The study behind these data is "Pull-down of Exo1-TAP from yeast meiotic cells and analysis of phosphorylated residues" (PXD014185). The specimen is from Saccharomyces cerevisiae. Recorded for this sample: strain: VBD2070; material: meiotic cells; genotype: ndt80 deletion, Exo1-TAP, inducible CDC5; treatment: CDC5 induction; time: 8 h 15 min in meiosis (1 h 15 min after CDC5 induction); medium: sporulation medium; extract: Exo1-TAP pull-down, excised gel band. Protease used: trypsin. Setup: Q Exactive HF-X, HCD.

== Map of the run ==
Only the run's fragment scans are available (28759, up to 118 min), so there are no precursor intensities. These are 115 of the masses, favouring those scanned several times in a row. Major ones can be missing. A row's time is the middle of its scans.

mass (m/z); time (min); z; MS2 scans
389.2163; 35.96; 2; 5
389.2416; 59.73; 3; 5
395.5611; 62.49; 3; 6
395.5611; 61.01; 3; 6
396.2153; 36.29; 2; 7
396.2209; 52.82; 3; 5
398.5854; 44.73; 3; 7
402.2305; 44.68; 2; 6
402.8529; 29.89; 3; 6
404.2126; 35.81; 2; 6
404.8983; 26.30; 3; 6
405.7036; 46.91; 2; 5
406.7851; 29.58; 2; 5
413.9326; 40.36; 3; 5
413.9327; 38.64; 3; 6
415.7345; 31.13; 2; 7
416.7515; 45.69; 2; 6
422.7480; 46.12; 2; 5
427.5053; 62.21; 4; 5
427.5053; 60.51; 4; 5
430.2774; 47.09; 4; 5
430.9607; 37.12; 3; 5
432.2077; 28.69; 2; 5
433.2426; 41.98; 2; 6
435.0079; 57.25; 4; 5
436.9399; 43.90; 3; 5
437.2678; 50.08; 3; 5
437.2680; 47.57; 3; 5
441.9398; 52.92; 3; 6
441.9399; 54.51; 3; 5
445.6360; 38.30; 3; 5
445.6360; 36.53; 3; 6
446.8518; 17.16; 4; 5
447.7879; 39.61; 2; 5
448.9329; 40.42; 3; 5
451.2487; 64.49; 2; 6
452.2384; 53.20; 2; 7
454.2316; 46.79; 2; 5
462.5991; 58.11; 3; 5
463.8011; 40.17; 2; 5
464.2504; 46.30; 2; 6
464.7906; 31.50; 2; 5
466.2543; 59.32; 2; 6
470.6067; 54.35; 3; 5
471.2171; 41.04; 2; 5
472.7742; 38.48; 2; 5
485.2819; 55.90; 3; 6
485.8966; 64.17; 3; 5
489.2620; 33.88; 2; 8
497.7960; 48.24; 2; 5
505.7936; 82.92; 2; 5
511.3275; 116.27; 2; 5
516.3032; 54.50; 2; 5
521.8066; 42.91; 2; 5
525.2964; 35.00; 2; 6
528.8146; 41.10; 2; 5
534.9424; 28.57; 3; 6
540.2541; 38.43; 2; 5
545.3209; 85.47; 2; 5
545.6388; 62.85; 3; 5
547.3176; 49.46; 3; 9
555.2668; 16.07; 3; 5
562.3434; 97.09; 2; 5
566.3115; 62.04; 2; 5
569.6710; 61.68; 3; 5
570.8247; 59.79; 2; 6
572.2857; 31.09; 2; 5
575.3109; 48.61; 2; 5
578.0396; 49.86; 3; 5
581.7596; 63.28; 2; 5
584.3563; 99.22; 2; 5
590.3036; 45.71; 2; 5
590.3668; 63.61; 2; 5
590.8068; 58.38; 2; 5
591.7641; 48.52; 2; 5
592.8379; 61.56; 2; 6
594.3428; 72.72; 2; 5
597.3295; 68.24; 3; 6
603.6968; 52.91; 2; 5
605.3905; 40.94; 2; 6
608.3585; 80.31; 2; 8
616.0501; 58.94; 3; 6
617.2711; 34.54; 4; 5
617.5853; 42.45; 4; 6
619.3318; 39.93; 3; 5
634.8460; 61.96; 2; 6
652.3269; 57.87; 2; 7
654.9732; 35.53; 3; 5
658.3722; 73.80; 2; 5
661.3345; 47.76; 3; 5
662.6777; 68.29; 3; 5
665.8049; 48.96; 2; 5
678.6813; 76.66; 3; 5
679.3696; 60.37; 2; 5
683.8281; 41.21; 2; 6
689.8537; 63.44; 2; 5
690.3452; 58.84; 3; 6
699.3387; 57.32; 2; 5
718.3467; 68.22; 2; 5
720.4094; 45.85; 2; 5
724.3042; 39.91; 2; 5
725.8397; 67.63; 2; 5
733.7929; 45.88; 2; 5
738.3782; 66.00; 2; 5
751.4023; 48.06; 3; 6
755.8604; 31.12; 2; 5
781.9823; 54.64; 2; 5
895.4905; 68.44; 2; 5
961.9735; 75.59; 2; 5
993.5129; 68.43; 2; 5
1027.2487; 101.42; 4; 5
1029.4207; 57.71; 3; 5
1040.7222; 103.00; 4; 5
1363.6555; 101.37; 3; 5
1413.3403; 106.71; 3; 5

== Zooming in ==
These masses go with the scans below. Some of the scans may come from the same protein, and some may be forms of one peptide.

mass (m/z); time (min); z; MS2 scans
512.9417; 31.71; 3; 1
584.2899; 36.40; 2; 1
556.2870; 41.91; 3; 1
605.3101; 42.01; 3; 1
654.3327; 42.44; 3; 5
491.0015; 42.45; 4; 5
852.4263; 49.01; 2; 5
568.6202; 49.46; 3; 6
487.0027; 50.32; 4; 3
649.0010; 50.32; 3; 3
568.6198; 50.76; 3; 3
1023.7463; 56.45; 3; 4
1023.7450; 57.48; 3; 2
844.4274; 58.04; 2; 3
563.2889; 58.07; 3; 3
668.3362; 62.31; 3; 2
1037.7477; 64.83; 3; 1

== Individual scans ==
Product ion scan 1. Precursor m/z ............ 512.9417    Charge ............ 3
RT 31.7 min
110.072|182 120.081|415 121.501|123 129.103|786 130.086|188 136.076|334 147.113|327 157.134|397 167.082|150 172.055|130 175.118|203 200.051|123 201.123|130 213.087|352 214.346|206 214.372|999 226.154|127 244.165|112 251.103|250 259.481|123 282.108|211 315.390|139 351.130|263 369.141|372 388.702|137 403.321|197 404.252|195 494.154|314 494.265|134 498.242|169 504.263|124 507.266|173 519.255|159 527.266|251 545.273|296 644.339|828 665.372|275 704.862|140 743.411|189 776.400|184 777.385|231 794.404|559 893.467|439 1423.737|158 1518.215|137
Interpreted peaks:
y1 +K 147.113
y3 +KE 404.252
y5 +NF 665.372
y6 +E 794.404
y7 +V 893.467
y12(2+) 704.862
b2 +KP 226.154
b5 +SMT 545.273
b6 +V 644.339
b7 +V 743.411
y1-H2O 129.103
y1-NH3 130.086
y6-H2O 776.400
y6-NH3 777.385
y6-H2O(2+) 388.702
b5-H2O 527.266
precursor-NH3(3+) 507.266
int. TV 201.123
int. ENFK 519.255
Imm-F 120.081
Sequence: KPSMTVVENFKEK - near certain, 99%

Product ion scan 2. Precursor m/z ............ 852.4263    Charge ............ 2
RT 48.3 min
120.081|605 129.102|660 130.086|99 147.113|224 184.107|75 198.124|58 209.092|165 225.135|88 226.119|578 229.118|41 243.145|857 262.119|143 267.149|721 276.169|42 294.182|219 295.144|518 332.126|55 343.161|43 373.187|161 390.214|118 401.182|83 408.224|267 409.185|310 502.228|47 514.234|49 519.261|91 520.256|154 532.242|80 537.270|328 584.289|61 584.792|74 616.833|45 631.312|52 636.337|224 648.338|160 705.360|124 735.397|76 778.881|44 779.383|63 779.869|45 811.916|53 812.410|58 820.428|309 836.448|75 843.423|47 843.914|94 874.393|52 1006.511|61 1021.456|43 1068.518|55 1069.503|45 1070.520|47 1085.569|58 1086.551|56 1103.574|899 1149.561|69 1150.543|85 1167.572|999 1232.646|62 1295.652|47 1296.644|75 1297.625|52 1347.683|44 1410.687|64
Interpreted peaks:
y1 +K 147.113
y2 +F 294.182
y3 +N 408.224
y4 +E 537.270
y5 +V 636.337
y6 +V 735.397
y7 +T 836.448
y9 +SM[Oxidation] 1070.520
y11 +KP 1295.652
y11(2+) 648.338
y12(2+) +N 705.360
y13(2+) +F 778.881
b2 +FF 295.144
b3 +N 409.185
b9 1068.518
b10 +V 1167.572
b10(2+) 584.289
b11 +E 1296.644
b12 +N 1410.687
b13(2+) +F 779.383
y1-H2O 129.102
y1-NH3 130.086
y2-H2O 276.169
y3-H2O 390.214
y10-CH4SO 1103.574
b4-H2O 519.261
b4-NH3 520.256
b10-H2O 1149.561
b10-NH3 1150.543
a2 267.149
precursor-CH4SO(2+) 820.428
precursor-H2O(2+) 843.423
precursor-NH3(2+) 843.914
int. VE 229.118
int. NK 243.145
int. FN 262.119
int. PSM[Oxidation] 332.126
int. VEN 343.161
int. PSM[Oxidation]TV 532.242
int. PSM[Oxidation]TVV 631.312
Imm-F 120.081
b10(2+) isotope 584.792
Sequence: FFNKPSM[Oxidation]TVVENFK - near certain, 99%

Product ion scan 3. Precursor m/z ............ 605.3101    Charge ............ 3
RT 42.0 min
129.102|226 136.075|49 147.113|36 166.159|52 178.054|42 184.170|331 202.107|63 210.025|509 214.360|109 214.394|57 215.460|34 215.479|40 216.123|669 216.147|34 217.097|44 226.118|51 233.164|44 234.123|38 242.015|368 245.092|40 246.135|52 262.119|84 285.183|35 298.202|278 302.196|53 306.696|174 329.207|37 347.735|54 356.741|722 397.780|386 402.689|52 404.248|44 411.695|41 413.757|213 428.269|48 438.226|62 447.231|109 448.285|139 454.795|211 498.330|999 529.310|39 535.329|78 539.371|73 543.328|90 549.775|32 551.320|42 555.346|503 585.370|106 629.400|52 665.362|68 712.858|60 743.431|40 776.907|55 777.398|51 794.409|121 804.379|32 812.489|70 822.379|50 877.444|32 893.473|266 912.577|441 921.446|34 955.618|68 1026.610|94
Against scan 1, this peptide measures about 277.11 Da heavier. The peaks in common include scan 1's y1, y3, y5, y6 and y7. Shifted by that mass: scan 1's b5 to 822.379 (b7 here), b6 to 921.446 (b8 here).
Interpreted peaks:
y1 +K 147.113
y3 +KE 404.248
y4 +F 551.320
y5 +N 665.362
y6 +E 794.409
y7 +V 893.473
y12(2+) 712.858
y13(2+) +K 776.907
b2 +FN 262.119
b7 822.379
b7(2+) 411.695
b8 +V 921.446
y1-H2O 129.102
b2-NH3 245.092
b7-H2O 804.379
b7-H2O(2+) 402.689
a2 234.123
Sequence: FNKPSM[Oxidation]TVVENFKEK - very likely, 90%

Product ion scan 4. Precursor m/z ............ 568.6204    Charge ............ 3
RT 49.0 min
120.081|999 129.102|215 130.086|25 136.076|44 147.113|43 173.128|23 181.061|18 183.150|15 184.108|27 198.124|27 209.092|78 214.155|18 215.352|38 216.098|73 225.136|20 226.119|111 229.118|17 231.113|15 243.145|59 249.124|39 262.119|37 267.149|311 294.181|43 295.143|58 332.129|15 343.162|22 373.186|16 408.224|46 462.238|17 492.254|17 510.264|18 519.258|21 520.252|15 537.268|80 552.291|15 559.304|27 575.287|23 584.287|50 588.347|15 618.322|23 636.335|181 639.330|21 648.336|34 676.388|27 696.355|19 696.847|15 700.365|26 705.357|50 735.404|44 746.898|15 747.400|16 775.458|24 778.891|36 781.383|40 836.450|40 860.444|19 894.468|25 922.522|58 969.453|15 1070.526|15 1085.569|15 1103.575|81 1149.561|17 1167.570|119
The same neutral mass as scan 2, at another charge. Recurring here: that scan's y4, y5, y6, y7, y9, y11(2+), y12(2+) and y13(2+).
Interpreted peaks:
y1 +K 147.113
y2 +F 294.181
y3 +N 408.224
y4 +E 537.268
y5 +V 636.335
y6 +V 735.404
y7 +T 836.450
y9 +SM[Oxidation] 1070.526
y11(2+) +KP 648.336
y12(2+) +N 705.357
y13(2+) +F 778.891
b2 +FF 295.143
b8 969.453
y1-H2O 129.102
y1-NH3 130.086
y4-H2O 519.258
y5-H2O 618.322
y10-CH4SO 1103.575
y11-H2O(2+) 639.330
y12-H2O(2+) 696.355
b4-NH3 520.252
b10-H2O(2+) 575.287
a2 267.149
int. VE 229.118
int. NK 243.145
int. FN 262.119
int. PSM[Oxidation] 332.129
int. VEN 343.162
Imm-F 120.081
Sequence: FFNKPSM[Oxidation]TVVENFK - near certain, 99%

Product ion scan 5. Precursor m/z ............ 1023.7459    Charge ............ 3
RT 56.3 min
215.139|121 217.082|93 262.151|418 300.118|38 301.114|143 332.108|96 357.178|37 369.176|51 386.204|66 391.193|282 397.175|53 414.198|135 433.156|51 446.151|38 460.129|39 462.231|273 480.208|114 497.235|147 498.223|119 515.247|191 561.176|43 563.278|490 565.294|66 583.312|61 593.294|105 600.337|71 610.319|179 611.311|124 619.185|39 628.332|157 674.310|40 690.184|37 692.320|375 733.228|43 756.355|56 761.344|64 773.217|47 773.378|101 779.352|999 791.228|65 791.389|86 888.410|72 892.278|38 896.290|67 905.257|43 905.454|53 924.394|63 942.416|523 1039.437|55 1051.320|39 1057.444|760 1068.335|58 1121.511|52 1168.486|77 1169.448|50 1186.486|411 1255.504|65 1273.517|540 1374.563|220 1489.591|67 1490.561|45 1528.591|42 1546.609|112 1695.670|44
Interpreted peaks:
y2 +SR 262.151
y3 +E 391.193
y4 +A 462.231
y5 +T 563.278
y6 +E 692.320
y7 +S 779.352
y8 +Y 942.416
y9 +D 1057.444
y10 +E 1186.486
y11 +S 1273.517
y12 +T 1374.563
y13 +D 1489.591
y14 +G 1546.609
b2 +TI 215.139
b4 +GN 386.204
b5 +E 515.247
b6 +I 628.332
b7 +Y 791.389
b10 +NTD 1121.511
b16 1695.670
y6-H2O 674.310
y7-H2O 761.344
y9-H2O 1039.437
y11-H2O 1255.504
y14-H2O 1528.591
b4-NH3 369.176
b5-H2O 497.235
b5-NH3 498.223
b6-H2O 610.319
b7-H2O 773.378
b8-NH3 888.410
a6 600.337
int. TD 217.082
int. GNE 301.114
int. TDD 332.108
int. NEI 357.178
int. IGNE 414.198
int. DTSE 433.156
int. NTDD 446.151
Sequence: TIGNEIYNTDDDGDGDTSEDYSETAESR - near certain, 99%

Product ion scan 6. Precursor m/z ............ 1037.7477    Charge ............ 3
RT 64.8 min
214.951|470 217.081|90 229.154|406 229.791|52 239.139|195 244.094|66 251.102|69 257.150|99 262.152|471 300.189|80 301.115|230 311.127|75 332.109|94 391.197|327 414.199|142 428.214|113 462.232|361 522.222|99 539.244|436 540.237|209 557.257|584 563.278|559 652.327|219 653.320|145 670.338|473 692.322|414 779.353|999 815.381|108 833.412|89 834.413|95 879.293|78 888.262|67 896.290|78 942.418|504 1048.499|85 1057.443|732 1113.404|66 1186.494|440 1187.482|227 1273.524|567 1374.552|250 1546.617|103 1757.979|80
Against scan 5, the neutral mass is about 42.01 Da heavier. Recurring here: scan 5's y6, y7, y8, y9, y10, y11, y12 and y14. Moved by the same mass: scan 5's b2 to 257.150, b4 to 428.214, b5 to 557.257, b6 to 670.338, b7 to 833.412.
Interpreted peaks:
y2 +SR 262.152
y3 +E 391.197
y4 +A 462.232
y5 +T 563.278
y6 +E 692.322
y7 +S 779.353
y8 +Y 942.418
y9 +D 1057.443
y10 +E 1186.494
y11 +S 1273.524
y12 +T 1374.552
y14 +GD 1546.617
b2 +[Acetyl]-TI 257.150
b4 +GN 428.214
b5 +E 557.257
b6 +I 670.338
b7 +Y 833.412
b9 +NT 1048.499
b2-H2O 239.139
b5-H2O 539.244
b5-NH3 540.237
b6-H2O 652.327
b6-NH3 653.320
a2 229.154
int. TD 217.081
int. NE 244.094
int. YS 251.102
int. GNE 301.115
int. TDD 332.109
int. IGNE 414.199
b7 isotope 834.413
Sequence: [Acetyl]-TIGNEIYNTDDDGDGDTSEDYSETAESR - very likely, 90%

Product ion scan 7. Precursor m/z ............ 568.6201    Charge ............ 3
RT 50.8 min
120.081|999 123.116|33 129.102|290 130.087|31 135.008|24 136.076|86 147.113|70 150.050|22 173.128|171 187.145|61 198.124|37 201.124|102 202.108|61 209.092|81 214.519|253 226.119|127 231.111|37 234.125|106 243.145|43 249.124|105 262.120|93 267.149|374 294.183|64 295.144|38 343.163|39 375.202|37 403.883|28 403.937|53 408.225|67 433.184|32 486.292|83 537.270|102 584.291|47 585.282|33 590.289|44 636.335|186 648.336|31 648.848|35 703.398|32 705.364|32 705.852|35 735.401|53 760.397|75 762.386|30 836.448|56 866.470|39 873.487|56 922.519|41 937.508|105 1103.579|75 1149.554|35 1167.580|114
Same neutral mass as scan 2, at another charge, but 2 min later. Recurring here: scan 2's y2, y3, y4, y5, y6, y7, y11(2+) and y12(2+).
Interpreted peaks:
y1 +K 147.113
y2 +F 294.183
y3 +N 408.225
y4 +E 537.270
y5 +V 636.335
y6 +V 735.401
y7 +T 836.448
y11(2+) 648.336
y12(2+) +N 705.364
b2 +FF 295.144
b10 1167.580
b10(2+) 584.291
b12(2+) +EN 705.852
y1-H2O 129.102
y1-NH3 130.087
y10-CH4SO 1103.579
b10-H2O 1149.554
a2 267.149
int. TV-CO 173.128
int. TV 201.124
int. FN-CO 234.125
int. NK 243.145
int. FN 262.120
int. VEN 343.163
Imm-F 120.081
Sequence: FFNKPSM[Oxidation]TVVENFK - near certain, 99%

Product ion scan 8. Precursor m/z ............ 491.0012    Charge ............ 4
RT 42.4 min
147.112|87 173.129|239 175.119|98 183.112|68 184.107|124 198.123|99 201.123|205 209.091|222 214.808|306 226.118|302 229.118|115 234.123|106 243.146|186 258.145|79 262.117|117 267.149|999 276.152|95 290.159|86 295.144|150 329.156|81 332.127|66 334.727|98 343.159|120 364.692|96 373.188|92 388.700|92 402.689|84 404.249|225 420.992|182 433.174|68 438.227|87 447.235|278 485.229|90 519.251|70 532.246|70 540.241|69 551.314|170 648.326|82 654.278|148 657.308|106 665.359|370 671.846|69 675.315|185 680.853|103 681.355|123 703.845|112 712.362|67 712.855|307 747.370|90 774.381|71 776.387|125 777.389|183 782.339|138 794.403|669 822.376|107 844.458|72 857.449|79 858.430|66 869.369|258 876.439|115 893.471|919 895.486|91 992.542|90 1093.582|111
Against scan 3, the neutral mass is about 147.07 Da heavier. Shared peaks include that scan's y1, y3, y4, y5, y6, y7 and y12(2+). Moved by the same mass, divided by the ion's charge: that scan's b7(2+) to 485.229 (b8(2+) here).
Interpreted peaks:
y1 +K 147.112
y2 +E 276.152
y3 +K 404.249
y4 +F 551.314
y5 +N 665.359
y6 +E 794.403
y7 +V 893.471
y7(2+) 447.235
y8 +V 992.542
y9 +T 1093.582
y12(2+) +PSM[Oxidation] 712.855
b2 +FF 295.144
b8(2+) 485.229
y2-H2O 258.145
y5-NH3 648.326
y6-H2O 776.387
y6-H2O(2+) 388.700
y7-NH3 876.439
y12-CH4SO(2+) 680.853
y12-H2O(2+) 703.845
a2 267.149
int. TV-CO 173.129
int. TV-H2O 183.112
int. TV 201.123
int. VE 229.118
int. FN-CO 234.123
int. NK 243.146
int. FN 262.117
int. PSM[Oxidation] 332.127
int. VEN 343.159
int. PSM[Oxidation]T 433.174
int. ENFK 519.251
int. PSM[Oxidation]TV 532.246
y12-CH4SO(2+) isotope 681.355
Sequence: FFNKPSM[Oxidation]TVVENFKEK - near certain, 99%

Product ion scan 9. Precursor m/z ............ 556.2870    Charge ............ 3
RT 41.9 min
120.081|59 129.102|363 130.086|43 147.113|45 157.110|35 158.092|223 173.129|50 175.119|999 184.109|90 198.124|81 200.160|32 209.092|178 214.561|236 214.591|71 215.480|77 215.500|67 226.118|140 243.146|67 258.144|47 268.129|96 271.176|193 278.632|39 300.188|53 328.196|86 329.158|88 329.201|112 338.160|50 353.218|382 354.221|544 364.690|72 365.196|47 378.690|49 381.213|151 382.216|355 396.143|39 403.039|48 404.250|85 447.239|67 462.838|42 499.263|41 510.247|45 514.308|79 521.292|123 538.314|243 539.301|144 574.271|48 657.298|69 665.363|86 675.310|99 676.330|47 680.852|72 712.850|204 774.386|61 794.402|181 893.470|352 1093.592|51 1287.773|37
Compared with scan 3, this peptide measures about 147.07 Da lighter. The peaks in common include that scan's y1, y3, y5, y6, y7 and y12(2+). Moved by the same mass, divided by the ion's charge: scan 3's b7 to 675.310 (b6 here), b7(2+) to 338.160 (b6(2+) here), b8 to 774.386 (b7 here).
Interpreted peaks:
y1 +K 147.113
y3 +KE 404.250
y5 +NF 665.363
y6 +E 794.402
y7 +V 893.470
y7(2+) 447.239
y9 +TV 1093.592
y12(2+) +PSM[Oxidation] 712.850
b2 +NK 243.146
b5 +PSM[Oxidation] 574.271
b6 +T 675.310
b6(2+) 338.160
b7 +V 774.386
y1-H2O 129.102
y1-NH3 130.086
y2-H2O 258.144
b2-NH3 226.118
b5-H2O(2+) 278.632
b6-H2O 657.298
b6-H2O(2+) 329.158
b7-H2O(2+) 378.690
Imm-F 120.081
Sequence: NKPSM[Oxidation]TVVENFKEK - near certain, 98%

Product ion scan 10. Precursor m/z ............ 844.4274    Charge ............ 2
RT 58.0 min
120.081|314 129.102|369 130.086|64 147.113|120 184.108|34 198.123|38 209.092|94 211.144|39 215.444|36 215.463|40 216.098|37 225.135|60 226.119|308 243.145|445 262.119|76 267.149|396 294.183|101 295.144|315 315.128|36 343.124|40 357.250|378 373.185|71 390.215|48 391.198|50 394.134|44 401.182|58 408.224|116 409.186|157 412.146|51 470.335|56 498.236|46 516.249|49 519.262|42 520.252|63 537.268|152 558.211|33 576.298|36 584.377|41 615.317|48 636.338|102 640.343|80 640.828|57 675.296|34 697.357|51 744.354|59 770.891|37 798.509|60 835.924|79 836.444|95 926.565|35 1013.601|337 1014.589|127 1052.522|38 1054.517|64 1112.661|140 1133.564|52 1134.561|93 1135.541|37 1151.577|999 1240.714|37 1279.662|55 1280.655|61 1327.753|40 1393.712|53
Compared with scan 2, the neutral mass is about 16.00 Da lighter. Shared peaks include scan 2's b2, b3, y1, y2, y3, y4, y5 and y7. Moved by the same mass, divided by the ion's charge: scan 2's b9 to 1052.522, b10 to 1151.577, b10(2+) to 576.298, b11 to 1280.655, y9 to 1054.517.
Interpreted peaks:
y1 +K 147.113
y2 +F 294.183
y3 +N 408.224
y4 +E 537.268
y5 +V 636.338
y7 +TV 836.444
y9 +SM 1054.517
y11 +KP 1279.662
y11(2+) 640.343
y12 +N 1393.712
y12(2+) 697.357
y13(2+) +F 770.891
b2 +FF 295.144
b3 +N 409.186
b9 1052.522
b10 +V 1151.577
b10(2+) 576.298
b11 +E 1280.655
b11(2+) 640.828
y1-H2O 129.102
y1-NH3 130.086
y3-H2O 390.215
y3-NH3 391.198
b4-H2O 519.262
b4-NH3 520.252
b10-H2O 1133.564
b10-NH3 1134.561
a2 267.149
precursor-NH3(2+) 835.924
int. NK 243.145
int. FN 262.119
int. PSMTV 516.249
int. PSMTVV 615.317
Imm-F 120.081
Sequence: FFNKPSMTVVENFK - near certain, 99%

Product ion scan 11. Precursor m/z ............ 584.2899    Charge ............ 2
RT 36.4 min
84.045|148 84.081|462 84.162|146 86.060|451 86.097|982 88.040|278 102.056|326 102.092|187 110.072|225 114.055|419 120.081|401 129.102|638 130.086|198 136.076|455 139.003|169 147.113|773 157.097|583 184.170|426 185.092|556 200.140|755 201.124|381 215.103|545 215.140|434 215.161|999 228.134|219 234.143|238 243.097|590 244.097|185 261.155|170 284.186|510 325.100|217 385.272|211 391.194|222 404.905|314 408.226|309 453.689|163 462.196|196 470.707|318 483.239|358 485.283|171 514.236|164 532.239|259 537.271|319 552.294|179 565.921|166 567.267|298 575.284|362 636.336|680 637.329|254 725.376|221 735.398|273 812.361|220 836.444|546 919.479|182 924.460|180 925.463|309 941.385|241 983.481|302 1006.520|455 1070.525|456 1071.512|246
Compared with scan 2, this peptide measures about 536.27 Da lighter. The peaks in common include scan 2's y1, y3, y4, y5, y6, y7 and y9. Moved by the same mass: that scan's b9 to 532.239 (b5 here).
Interpreted peaks:
y1 +K 147.113
y3 +NF 408.226
y4 +E 537.271
y5 +V 636.336
y6 +V 735.398
y7 +T 836.444
y8 +M[Oxidation] 983.481
y9 +S 1070.525
b2 +PS 185.092
b5 +M[Oxidation]TV 532.239
y1-H2O 129.102
y1-NH3 130.086
y3-NH3 391.194
y8-H2O(2+) 483.239
y9-CH4SO 1006.520
b5-H2O 514.236
a2 157.097
precursor-CH4SO(2+) 552.294
precursor-H2O(2+) 575.284
Imm-E-H2O 84.045
Imm-K-NH3 84.081
Imm-E 102.056
Imm-F 120.081
Sequence: PSM[Oxidation]TVVENFK - near certain, 99%

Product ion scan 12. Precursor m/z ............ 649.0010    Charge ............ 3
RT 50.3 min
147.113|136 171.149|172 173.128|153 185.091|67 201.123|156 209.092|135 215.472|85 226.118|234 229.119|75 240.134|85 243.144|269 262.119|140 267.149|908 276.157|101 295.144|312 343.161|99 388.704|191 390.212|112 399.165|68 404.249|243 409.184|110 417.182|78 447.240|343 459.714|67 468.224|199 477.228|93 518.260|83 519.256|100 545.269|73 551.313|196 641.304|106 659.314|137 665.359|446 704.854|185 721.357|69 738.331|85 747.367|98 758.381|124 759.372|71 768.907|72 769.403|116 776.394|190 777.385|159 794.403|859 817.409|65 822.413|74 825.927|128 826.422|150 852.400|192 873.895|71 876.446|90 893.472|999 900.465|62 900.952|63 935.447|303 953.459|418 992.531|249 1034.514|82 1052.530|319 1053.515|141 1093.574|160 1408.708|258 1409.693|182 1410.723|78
Relative to scan 8, this peptide measures about 15.99 Da lighter. The peaks in common include scan 8's y3, y4, y5, y6, y7, y7(2+), y8 and y9. Shifted by that mass, divided by the ion's charge: scan 8's b8(2+) to 477.228, y12(2+) to 704.854.
Interpreted peaks:
y1 +K 147.113
y2 +E 276.157
y3 +K 404.249
y4 +F 551.313
y5 +N 665.359
y6 +E 794.403
y7 +V 893.472
y7(2+) 447.240
y8 +V 992.531
y9 +T 1093.574
y12 +PSM 1408.708
y12(2+) 704.854
y13(2+) +K 768.907
y14(2+) +N 825.927
b2 +FF 295.144
b3 +N 409.184
b6 +KPS 721.357
b7 +M 852.400
b8 +T 953.459
b8(2+) 477.228
b9 +V 1052.530
y6-H2O 776.394
y6-NH3 777.385
y6-H2O(2+) 388.704
y7-NH3 876.446
y14-NH3(2+) 817.409
b8-H2O 935.447
b8-H2O(2+) 468.224
b9-H2O 1034.514
b9-NH3(2+) 518.260
b14-H2O(2+) 826.422
a2 267.149
int. TV-CO 173.128
int. PS 185.091
int. TV 201.123
int. VE 229.119
int. NK 243.144
int. FN 262.119
int. VEN 343.161
int. FNK 390.212
int. ENFK 519.256
y13(2+) isotope 769.403
Sequence: FFNKPSMTVVENFKEK - near certain, 99%

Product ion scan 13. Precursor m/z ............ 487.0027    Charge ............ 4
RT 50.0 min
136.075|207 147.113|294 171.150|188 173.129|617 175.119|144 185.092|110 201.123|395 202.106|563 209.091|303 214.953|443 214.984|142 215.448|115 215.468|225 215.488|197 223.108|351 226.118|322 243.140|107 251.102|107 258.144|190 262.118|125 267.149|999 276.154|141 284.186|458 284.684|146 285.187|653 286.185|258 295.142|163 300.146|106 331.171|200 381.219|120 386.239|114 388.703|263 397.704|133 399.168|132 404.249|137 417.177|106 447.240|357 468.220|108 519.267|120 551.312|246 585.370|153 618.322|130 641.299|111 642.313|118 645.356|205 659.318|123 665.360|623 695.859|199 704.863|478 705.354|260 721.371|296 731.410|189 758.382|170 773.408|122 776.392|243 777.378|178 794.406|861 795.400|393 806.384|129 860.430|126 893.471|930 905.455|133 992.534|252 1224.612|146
Same neutral mass as scan 12, in a different charge state and at about the same time. The peaks in common include scan 12's y3, y4, y5, y6, y7, y7(2+), y8 and y12(2+).
Interpreted peaks:
y1 +K 147.113
y2 +E 276.154
y3 +K 404.249
y4 +F 551.312
y5 +N 665.360
y6 +E 794.406
y6(2+) 397.704
y7 +V 893.471
y7(2+) 447.240
y8 +V 992.534
y10 +MT 1224.612
y12(2+) +PS 704.863
b2 +FF 295.142
b6 721.371
y2-H2O 258.144
y3-H2O 386.239
y6-H2O 776.392
y6-NH3 777.378
y6-H2O(2+) 388.703
y12-H2O(2+) 695.859
b4-H2O 519.267
b8-H2O(2+) 468.220
a2 267.149
int. TV-CO 173.129
int. PS 185.092
int. TV 201.123
int. FN 262.118
int. PSMT 417.177
Sequence: FFNKPSMTVVENFKEK - near certain, 99%

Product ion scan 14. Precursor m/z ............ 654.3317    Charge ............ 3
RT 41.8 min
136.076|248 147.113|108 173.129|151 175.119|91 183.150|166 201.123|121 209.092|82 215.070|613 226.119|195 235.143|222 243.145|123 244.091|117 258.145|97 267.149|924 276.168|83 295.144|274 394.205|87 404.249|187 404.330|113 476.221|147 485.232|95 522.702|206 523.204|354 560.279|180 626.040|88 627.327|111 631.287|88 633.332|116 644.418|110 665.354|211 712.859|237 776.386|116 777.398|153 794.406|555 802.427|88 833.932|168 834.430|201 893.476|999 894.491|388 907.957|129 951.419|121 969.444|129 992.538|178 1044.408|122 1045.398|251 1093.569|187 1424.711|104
Same neutral mass as scan 8, in a different charge state. The peaks in common include scan 8's y1, y3, y5, y6, y7, y8, y9 and y12(2+).
Interpreted peaks:
y1 +K 147.113
y3 +KE 404.249
y4(2+) +F 276.168
y5 +N 665.354
y6 +E 794.406
y7 +V 893.476
y8 +V 992.538
y9 +T 1093.569
y12 +PSM[Oxidation] 1424.711
y12(2+) 712.859
y14(2+) +NK 833.932
b2 +FF 295.144
b8 969.444
b8(2+) 485.232
b15(2+) 907.957
y2-H2O 258.145
y6-H2O 776.386
b8-H2O(2+) 476.221
b14-H2O(2+) 834.430
a2 267.149
int. TV-CO 173.129
int. TV 201.123
int. NK 243.145
Sequence: FFNKPSM[Oxidation]TVVENFKEK - near certain, 99%

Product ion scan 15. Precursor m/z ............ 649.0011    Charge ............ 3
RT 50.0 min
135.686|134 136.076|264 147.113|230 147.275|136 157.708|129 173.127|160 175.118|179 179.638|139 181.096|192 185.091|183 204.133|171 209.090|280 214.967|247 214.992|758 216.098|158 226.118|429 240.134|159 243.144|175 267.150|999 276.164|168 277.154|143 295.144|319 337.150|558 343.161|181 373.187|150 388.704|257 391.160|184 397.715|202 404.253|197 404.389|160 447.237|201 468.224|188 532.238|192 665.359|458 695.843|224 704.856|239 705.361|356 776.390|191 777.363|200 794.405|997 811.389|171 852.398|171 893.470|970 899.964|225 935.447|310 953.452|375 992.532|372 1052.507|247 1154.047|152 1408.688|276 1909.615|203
Same neutral mass as scan 13, at another charge and at about the same time. The peaks in common include scan 13's y1, y3, y5, y6, y7, y7(2+), y8 and y12(2+).
Interpreted peaks:
y1 +K 147.113
y3 +KE 404.253
y4(2+) +F 276.164
y5 +N 665.359
y6 +E 794.405
y7 +V 893.470
y7(2+) 447.237
y8 +V 992.532
y12 1408.688
y12(2+) 704.856
b2 +FF 295.144
b7 852.398
b8 +T 953.452
b9 +V 1052.507
y6-H2O 776.390
y6-NH3 777.363
y6-H2O(2+) 388.704
y12-H2O(2+) 695.843
b8-H2O 935.447
b8-H2O(2+) 468.224
a2 267.150
int. PS 185.091
int. NK 243.144
int. VEN 343.161
int. ENF 391.160
y12(2+) isotope 705.361
Sequence: FFNKPSMTVVENFKEK - near certain, 99%

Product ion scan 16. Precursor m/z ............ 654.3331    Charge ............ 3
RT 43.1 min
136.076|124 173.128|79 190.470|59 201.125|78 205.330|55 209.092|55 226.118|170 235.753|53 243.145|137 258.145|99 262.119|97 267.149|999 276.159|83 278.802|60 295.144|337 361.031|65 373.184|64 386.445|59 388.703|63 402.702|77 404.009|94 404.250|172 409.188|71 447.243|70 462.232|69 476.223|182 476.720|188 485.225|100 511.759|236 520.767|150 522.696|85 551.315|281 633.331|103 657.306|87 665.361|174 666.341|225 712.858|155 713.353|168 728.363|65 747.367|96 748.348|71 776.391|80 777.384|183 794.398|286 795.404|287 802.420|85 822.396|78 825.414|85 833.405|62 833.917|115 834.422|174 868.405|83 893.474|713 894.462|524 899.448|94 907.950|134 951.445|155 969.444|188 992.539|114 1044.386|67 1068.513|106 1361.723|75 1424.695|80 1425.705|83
Same neutral mass as scan 8, at another charge. The peaks in common include that scan's y3, y4, y5, y6, y7, y7(2+), y8 and y12(2+).
Interpreted peaks:
y2 +EK 276.159
y3 +K 404.250
y4 +F 551.315
y5 +N 665.361
y6 +E 794.398
y7 +V 893.474
y7(2+) 447.243
y8 +V 992.539
y12 1424.695
y12(2+) 712.858
y14(2+) +NK 833.917
b2 +FF 295.144
b3 +N 409.188
b7 868.405
b8 +T 969.444
b8(2+) 485.225
b9 +V 1068.513
b15(2+) 907.950
y2-H2O 258.145
y6-H2O 776.391
y6-NH3 777.384
y6-H2O(2+) 388.703
y14-NH3(2+) 825.414
b8-H2O 951.445
b8-H2O(2+) 476.223
b8-NH3(2+) 476.720
b14-H2O(2+) 834.422
a2 267.149
int. TV-CO 173.128
int. TV 201.125
int. NK 243.145
int. FN 262.119
y12(2+) isotope 713.353
y6 isotope 795.404
y12 isotope 1425.705
Sequence: FFNKPSM[Oxidation]TVVENFKEK - near certain, 99%

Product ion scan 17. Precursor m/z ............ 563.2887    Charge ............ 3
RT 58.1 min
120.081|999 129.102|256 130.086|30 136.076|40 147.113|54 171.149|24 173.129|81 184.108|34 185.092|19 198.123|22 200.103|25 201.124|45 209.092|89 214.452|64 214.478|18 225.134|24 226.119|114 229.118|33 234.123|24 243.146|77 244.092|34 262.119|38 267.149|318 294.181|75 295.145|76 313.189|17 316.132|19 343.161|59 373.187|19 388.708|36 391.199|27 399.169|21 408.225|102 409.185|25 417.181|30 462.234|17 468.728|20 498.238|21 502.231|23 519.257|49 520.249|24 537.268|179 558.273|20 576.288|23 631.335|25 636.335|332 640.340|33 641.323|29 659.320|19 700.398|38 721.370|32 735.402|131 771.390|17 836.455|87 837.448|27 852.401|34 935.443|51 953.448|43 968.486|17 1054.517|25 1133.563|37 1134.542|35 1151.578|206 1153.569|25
The same neutral mass as scan 10, at another charge and at about the same time. Shared peaks include scan 10's y1, y2, y3, y4, y5, y7, y9 and y11(2+).
Interpreted peaks:
y1 +K 147.113
y2 +F 294.181
y3 +N 408.225
y4 +E 537.268
y5 +V 636.335
y6 +V 735.402
y7 +T 836.455
y9 +SM 1054.517
y11(2+) +KP 640.340
b2 +FF 295.145
b3 +N 409.185
b6 +KPS 721.370
b7 +M 852.401
b8 +T 953.448
b10 +VV 1151.578
b10(2+) 576.288
b13(2+) +ENF 771.390
y1-H2O 129.102
y1-NH3 130.086
y3-NH3 391.199
y4-H2O 519.257
y10-NH3 1134.542
y11-H2O(2+) 631.335
b4-NH3 520.249
b8-H2O 935.443
b10-H2O 1133.563
a2 267.149
int. TV-CO 173.129
int. PS 185.092
int. TV 201.124
int. VE 229.118
int. FN-CO 234.123
int. NK 243.146
int. EN 244.092
int. FN 262.119
int. KPS 313.189
int. PSM 316.132
int. VEN 343.161
int. PSMT 417.181
Imm-F 120.081
Sequence: FFNKPSMTVVENFK - near certain, 99%

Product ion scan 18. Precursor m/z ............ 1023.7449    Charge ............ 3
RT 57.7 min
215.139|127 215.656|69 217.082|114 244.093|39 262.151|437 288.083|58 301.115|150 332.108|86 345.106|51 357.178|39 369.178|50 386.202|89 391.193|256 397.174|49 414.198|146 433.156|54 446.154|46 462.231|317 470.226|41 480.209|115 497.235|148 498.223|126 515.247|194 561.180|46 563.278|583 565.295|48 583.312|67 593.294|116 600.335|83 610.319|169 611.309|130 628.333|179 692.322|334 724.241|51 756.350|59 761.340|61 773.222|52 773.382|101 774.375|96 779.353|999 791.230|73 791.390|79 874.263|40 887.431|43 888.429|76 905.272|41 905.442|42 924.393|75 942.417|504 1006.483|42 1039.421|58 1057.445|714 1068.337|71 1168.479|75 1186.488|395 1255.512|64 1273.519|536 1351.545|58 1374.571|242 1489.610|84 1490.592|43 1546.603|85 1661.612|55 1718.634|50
Same precursor as scan 5. Shared peaks include scan 5's y6, y7, y8, y9, y10, y11, y12 and y14.
Interpreted peaks:
y2 +SR 262.151
y3 +E 391.193
y4 +A 462.231
y5 +T 563.278
y6 +E 692.322
y7 +S 779.353
y8 +Y 942.417
y9 +D 1057.445
y10 +E 1186.488
y11 +S 1273.519
y12 +T 1374.571
y14 +GD 1546.603
b2 +TI 215.139
b4 +GN 386.202
b5 +E 515.247
b6 +I 628.333
b7 +Y 791.390
b8 +N 905.442
b9 +T 1006.483
y7-H2O 761.340
y10-H2O 1168.479
y11-H2O 1255.512
b4-NH3 369.178
b5-H2O 497.235
b5-NH3 498.223
b6-H2O 610.319
b6-NH3 611.309
b7-H2O 773.382
b7-NH3 774.375
b8-H2O 887.431
a6 600.335
int. TD 217.082
int. NE 244.093
int. DDG 288.083
int. GNE 301.115
int. TDD 332.108
int. DGDG 345.106
int. NEI 357.178
int. IGNE 414.198
int. DTSE 433.156
int. NTDD 446.154
Sequence: TIGNEIYNTDDDGDGDTSEDYSETAESR - near certain, 99%

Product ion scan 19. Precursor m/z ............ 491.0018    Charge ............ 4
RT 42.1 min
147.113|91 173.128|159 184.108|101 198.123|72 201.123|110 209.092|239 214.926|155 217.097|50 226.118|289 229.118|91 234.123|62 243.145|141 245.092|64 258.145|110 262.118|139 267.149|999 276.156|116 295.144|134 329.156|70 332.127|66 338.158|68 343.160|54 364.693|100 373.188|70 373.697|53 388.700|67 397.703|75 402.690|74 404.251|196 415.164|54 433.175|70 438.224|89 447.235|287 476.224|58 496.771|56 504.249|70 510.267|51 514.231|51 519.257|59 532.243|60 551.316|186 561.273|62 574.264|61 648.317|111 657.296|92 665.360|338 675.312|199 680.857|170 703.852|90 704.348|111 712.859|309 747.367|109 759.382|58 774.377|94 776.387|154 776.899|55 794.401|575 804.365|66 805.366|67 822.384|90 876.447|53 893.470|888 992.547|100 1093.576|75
Same neutral mass as scan 16, in a different charge state. Shared peaks include scan 16's y3, y4, y5, y6, y7, y7(2+), y8 and y12(2+).
Interpreted peaks:
y1 +K 147.113
y2 +E 276.156
y3 +K 404.251
y4 +F 551.316
y5 +N 665.360
y6 +E 794.401
y6(2+) 397.703
y7 +V 893.470
y7(2+) 447.235
y8 +V 992.547
y8(2+) 496.771
y9 +T 1093.576
y12(2+) +PSM[Oxidation] 712.859
y13(2+) +K 776.899
b2 +FF 295.144
y2-H2O 258.145
y6-H2O 776.387
y6-H2O(2+) 388.700
y7-NH3 876.447
y12-CH4SO(2+) 680.857
y12-H2O(2+) 703.852
b6-NH3 704.348
b8-H2O(2+) 476.224
a2 267.149
int. TV-CO 173.128
int. TV 201.123
int. VE 229.118
int. FN-CO 234.123
int. NK 243.145
int. FN 262.118
int. PSM[Oxidation] 332.127
int. VEN 343.160
int. PSM[Oxidation]T 433.175
int. ENFK 519.257
int. PSM[Oxidation]TV 532.243
Sequence: FFNKPSM[Oxidation]TVVENFKEK - near certain, 99%

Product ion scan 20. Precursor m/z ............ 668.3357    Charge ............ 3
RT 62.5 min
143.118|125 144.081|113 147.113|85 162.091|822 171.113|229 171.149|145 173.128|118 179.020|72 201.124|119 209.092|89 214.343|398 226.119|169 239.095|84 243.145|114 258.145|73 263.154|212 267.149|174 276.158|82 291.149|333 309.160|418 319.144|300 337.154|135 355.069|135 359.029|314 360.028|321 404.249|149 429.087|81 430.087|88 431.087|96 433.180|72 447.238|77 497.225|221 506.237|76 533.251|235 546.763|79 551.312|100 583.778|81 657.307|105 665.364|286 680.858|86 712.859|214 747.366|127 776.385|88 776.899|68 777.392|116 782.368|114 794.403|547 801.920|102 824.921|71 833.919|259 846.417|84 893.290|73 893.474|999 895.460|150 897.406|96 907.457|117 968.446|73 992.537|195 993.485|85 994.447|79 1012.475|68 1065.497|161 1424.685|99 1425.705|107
Compared with scan 19, this peptide measures about 42.01 Da heavier. Recurring here: scan 19's y4, y5, y6, y7, y7(2+), y8, y12(2+) and y13(2+). Moved by the same mass: that scan's b2 to 337.154.
Interpreted peaks:
y1 +K 147.113
y2 +E 276.158
y3 +K 404.249
y4 +F 551.312
y5 +N 665.364
y6 +E 794.403
y7 +V 893.474
y7(2+) 447.238
y8 +V 992.537
y12 1424.685
y12(2+) 712.859
y13(2+) +K 776.899
y14(2+) +N 833.919
y15(2+) +F 907.457
b2 +[Acetyl]-FF 337.154
b8(2+) 506.237
y2-H2O 258.145
y6-H2O 776.385
y6-NH3 777.392
y12-CH4SO(2+) 680.858
y14-CH4SO(2+) 801.920
y14-H2O(2+) 824.921
b2-H2O 319.144
b3-H2O 433.180
b7-CH4SO 846.417
b8-NH3 994.447
b8-H2O(2+) 497.225
b9-H2O(2+) 546.763
a1 162.091
a2 309.160
int. TV-CO 173.128
int. TV 201.124
int. NK 243.145
Sequence: [Acetyl]-FFNKPSM[Oxidation]TVVENFKEK - likely, 80% or anything else - long shot, 20%

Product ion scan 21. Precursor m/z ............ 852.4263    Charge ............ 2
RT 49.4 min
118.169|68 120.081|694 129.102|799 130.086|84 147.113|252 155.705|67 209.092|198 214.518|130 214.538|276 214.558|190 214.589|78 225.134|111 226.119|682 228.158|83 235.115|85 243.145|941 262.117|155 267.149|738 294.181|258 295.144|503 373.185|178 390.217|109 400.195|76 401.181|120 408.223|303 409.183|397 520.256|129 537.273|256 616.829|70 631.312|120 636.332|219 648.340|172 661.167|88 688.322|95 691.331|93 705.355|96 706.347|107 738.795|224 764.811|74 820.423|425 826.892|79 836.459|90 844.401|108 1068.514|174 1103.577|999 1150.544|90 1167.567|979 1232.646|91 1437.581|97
Same precursor as scan 2. Shared peaks include that scan's b3, b9, y1, y2, y3, y5, y11(2+) and y12(2+).
Interpreted peaks:
y1 +K 147.113
y2 +F 294.181
y3 +N 408.223
y5 +VE 636.332
y11(2+) 648.340
y12(2+) +N 705.355
b2 +FF 295.144
b3 +N 409.183
b9 1068.514
y1-H2O 129.102
y1-NH3 130.086
y10-CH4SO 1103.577
b4-NH3 520.256
a2 267.149
precursor-CH4SO(2+) 820.423
int. NK 243.145
int. FN 262.117
int. PSM[Oxidation]TVV 631.312
Imm-F 120.081
Sequence: FFNKPSM[Oxidation]TVVENFK - near certain, 99%

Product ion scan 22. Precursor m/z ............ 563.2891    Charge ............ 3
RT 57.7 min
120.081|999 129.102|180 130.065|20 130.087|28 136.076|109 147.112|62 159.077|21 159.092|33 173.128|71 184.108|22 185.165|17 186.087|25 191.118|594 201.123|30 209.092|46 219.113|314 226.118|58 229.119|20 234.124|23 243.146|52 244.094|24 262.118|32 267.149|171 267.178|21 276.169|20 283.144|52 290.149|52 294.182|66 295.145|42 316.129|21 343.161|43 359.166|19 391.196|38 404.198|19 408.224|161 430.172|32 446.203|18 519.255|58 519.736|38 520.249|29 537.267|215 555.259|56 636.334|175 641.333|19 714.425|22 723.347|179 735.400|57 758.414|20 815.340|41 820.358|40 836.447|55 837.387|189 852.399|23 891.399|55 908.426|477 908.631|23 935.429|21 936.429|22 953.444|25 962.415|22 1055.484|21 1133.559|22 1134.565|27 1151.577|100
Same precursor as scan 17 and at about the same time. Recurring here: scan 17's b10, y1, y2, y3, y4, y5, y6 and y7.
Interpreted peaks:
y1 +K 147.112
y2 +F 294.182
y3 +N 408.224
y4 +E 537.267
y5 +V 636.334
y6 +V 735.400
y7 +T 836.447
b2 +FF 295.145
b7 852.399
b8 +T 953.444
b10 +VV 1151.577
y1-H2O 129.102
y1-NH3 130.087
y2-H2O 276.169
y3-NH3 391.196
y4-H2O 519.255
b4-NH3 520.249
b8-H2O 935.429
b8-NH3 936.429
b10-H2O 1133.559
b10-NH3 1134.565
a2 267.149
int. TV-CO 173.128
int. TV 201.123
int. VE 229.119
int. FN-CO 234.124
int. NK 243.146
int. EN 244.094
int. FN 262.118
int. PSM 316.129
int. VEN 343.161
Imm-F 120.081
Sequence: FFNKPSMTVVENFK - near certain, 99%

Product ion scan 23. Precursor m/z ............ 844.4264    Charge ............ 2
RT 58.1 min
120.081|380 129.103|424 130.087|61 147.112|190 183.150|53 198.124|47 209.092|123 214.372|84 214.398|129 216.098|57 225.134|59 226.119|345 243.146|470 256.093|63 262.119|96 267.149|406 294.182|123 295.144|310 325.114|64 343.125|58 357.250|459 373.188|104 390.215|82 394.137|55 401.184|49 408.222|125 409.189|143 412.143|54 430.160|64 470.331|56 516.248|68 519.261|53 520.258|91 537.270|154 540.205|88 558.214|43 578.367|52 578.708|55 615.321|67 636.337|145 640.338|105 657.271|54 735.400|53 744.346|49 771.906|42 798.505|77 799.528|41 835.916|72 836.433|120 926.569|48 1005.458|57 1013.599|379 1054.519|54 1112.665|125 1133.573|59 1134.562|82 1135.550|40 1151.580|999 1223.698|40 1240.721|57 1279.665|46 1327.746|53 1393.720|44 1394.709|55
Same precursor as scan 10 and at about the same time. The peaks in common include scan 10's y2, y3, y4, y5, y9, y11, y11(2+) and y12.
Interpreted peaks:
y1 +K 147.112
y2 +F 294.182
y3 +N 408.222
y4 +E 537.270
y5 +V 636.337
y6 +V 735.400
y9 +SMT 1054.519
y11 +KP 1279.665
y11(2+) 640.338
y12 +N 1393.720
b2 +FF 295.144
b3 +N 409.189
b10 1151.580
y1-H2O 129.103
y1-NH3 130.087
y3-H2O 390.215
y4-H2O 519.261
b4-NH3 520.258
b10-H2O 1133.573
b10-NH3 1134.562
a2 267.149
precursor-NH3(2+) 835.916
int. NK 243.146
int. FN 262.119
int. PSMTV 516.248
Imm-F 120.081
Sequence: FFNKPSMTVVENFK - near certain, 99%

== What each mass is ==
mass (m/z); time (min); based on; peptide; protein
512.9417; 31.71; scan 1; KPSMTVVENFKEK; EXO1
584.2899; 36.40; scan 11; PSM[Oxidation]TVVENFK; EXO1
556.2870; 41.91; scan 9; NKPSM[Oxidation]TVVENFKEK; EXO1
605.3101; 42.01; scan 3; FNKPSM[Oxidation]TVVENFKEK; EXO1
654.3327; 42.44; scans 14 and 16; FFNKPSM[Oxidation]TVVENFKEK; EXO1
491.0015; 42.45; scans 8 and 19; FFNKPSM[Oxidation]TVVENFKEK; EXO1
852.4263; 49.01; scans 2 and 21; FFNKPSM[Oxidation]TVVENFK; EXO1
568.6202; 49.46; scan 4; FFNKPSM[Oxidation]TVVENFK; EXO1
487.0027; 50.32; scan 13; FFNKPSMTVVENFKEK; EXO1
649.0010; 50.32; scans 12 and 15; FFNKPSMTVVENFKEK; EXO1
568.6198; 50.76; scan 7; FFNKPSM[Oxidation]TVVENFK; EXO1
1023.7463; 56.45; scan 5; TIGNEIYNTDDDGDGDTSEDYSETAESR; EXO1
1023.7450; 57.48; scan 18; TIGNEIYNTDDDGDGDTSEDYSETAESR; EXO1
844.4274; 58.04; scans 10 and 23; FFNKPSMTVVENFK; EXO1
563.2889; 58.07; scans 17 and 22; FFNKPSMTVVENFK; EXO1
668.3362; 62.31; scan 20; [Acetyl]-FFNKPSM[Oxidation]TVVENFKEK (uncertain); EXO1, if the peptide is right
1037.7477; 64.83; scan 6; [Acetyl]-TIGNEIYNTDDDGDGDTSEDYSETAESR; EXO1

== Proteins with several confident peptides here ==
- Scans 1, 2, 3, 4, 5, 6, 7, 8, 9, 10, 11, 12, 13, 14, 15, 16, 17, 18, 19, 21, 22 and 23: 7 peptides of Exodeoxyribonuclease 1 (EXO1, P39875). These scans cover residues 447-462 and 528-555 of its 702 residues. Scan 20 may belong here too.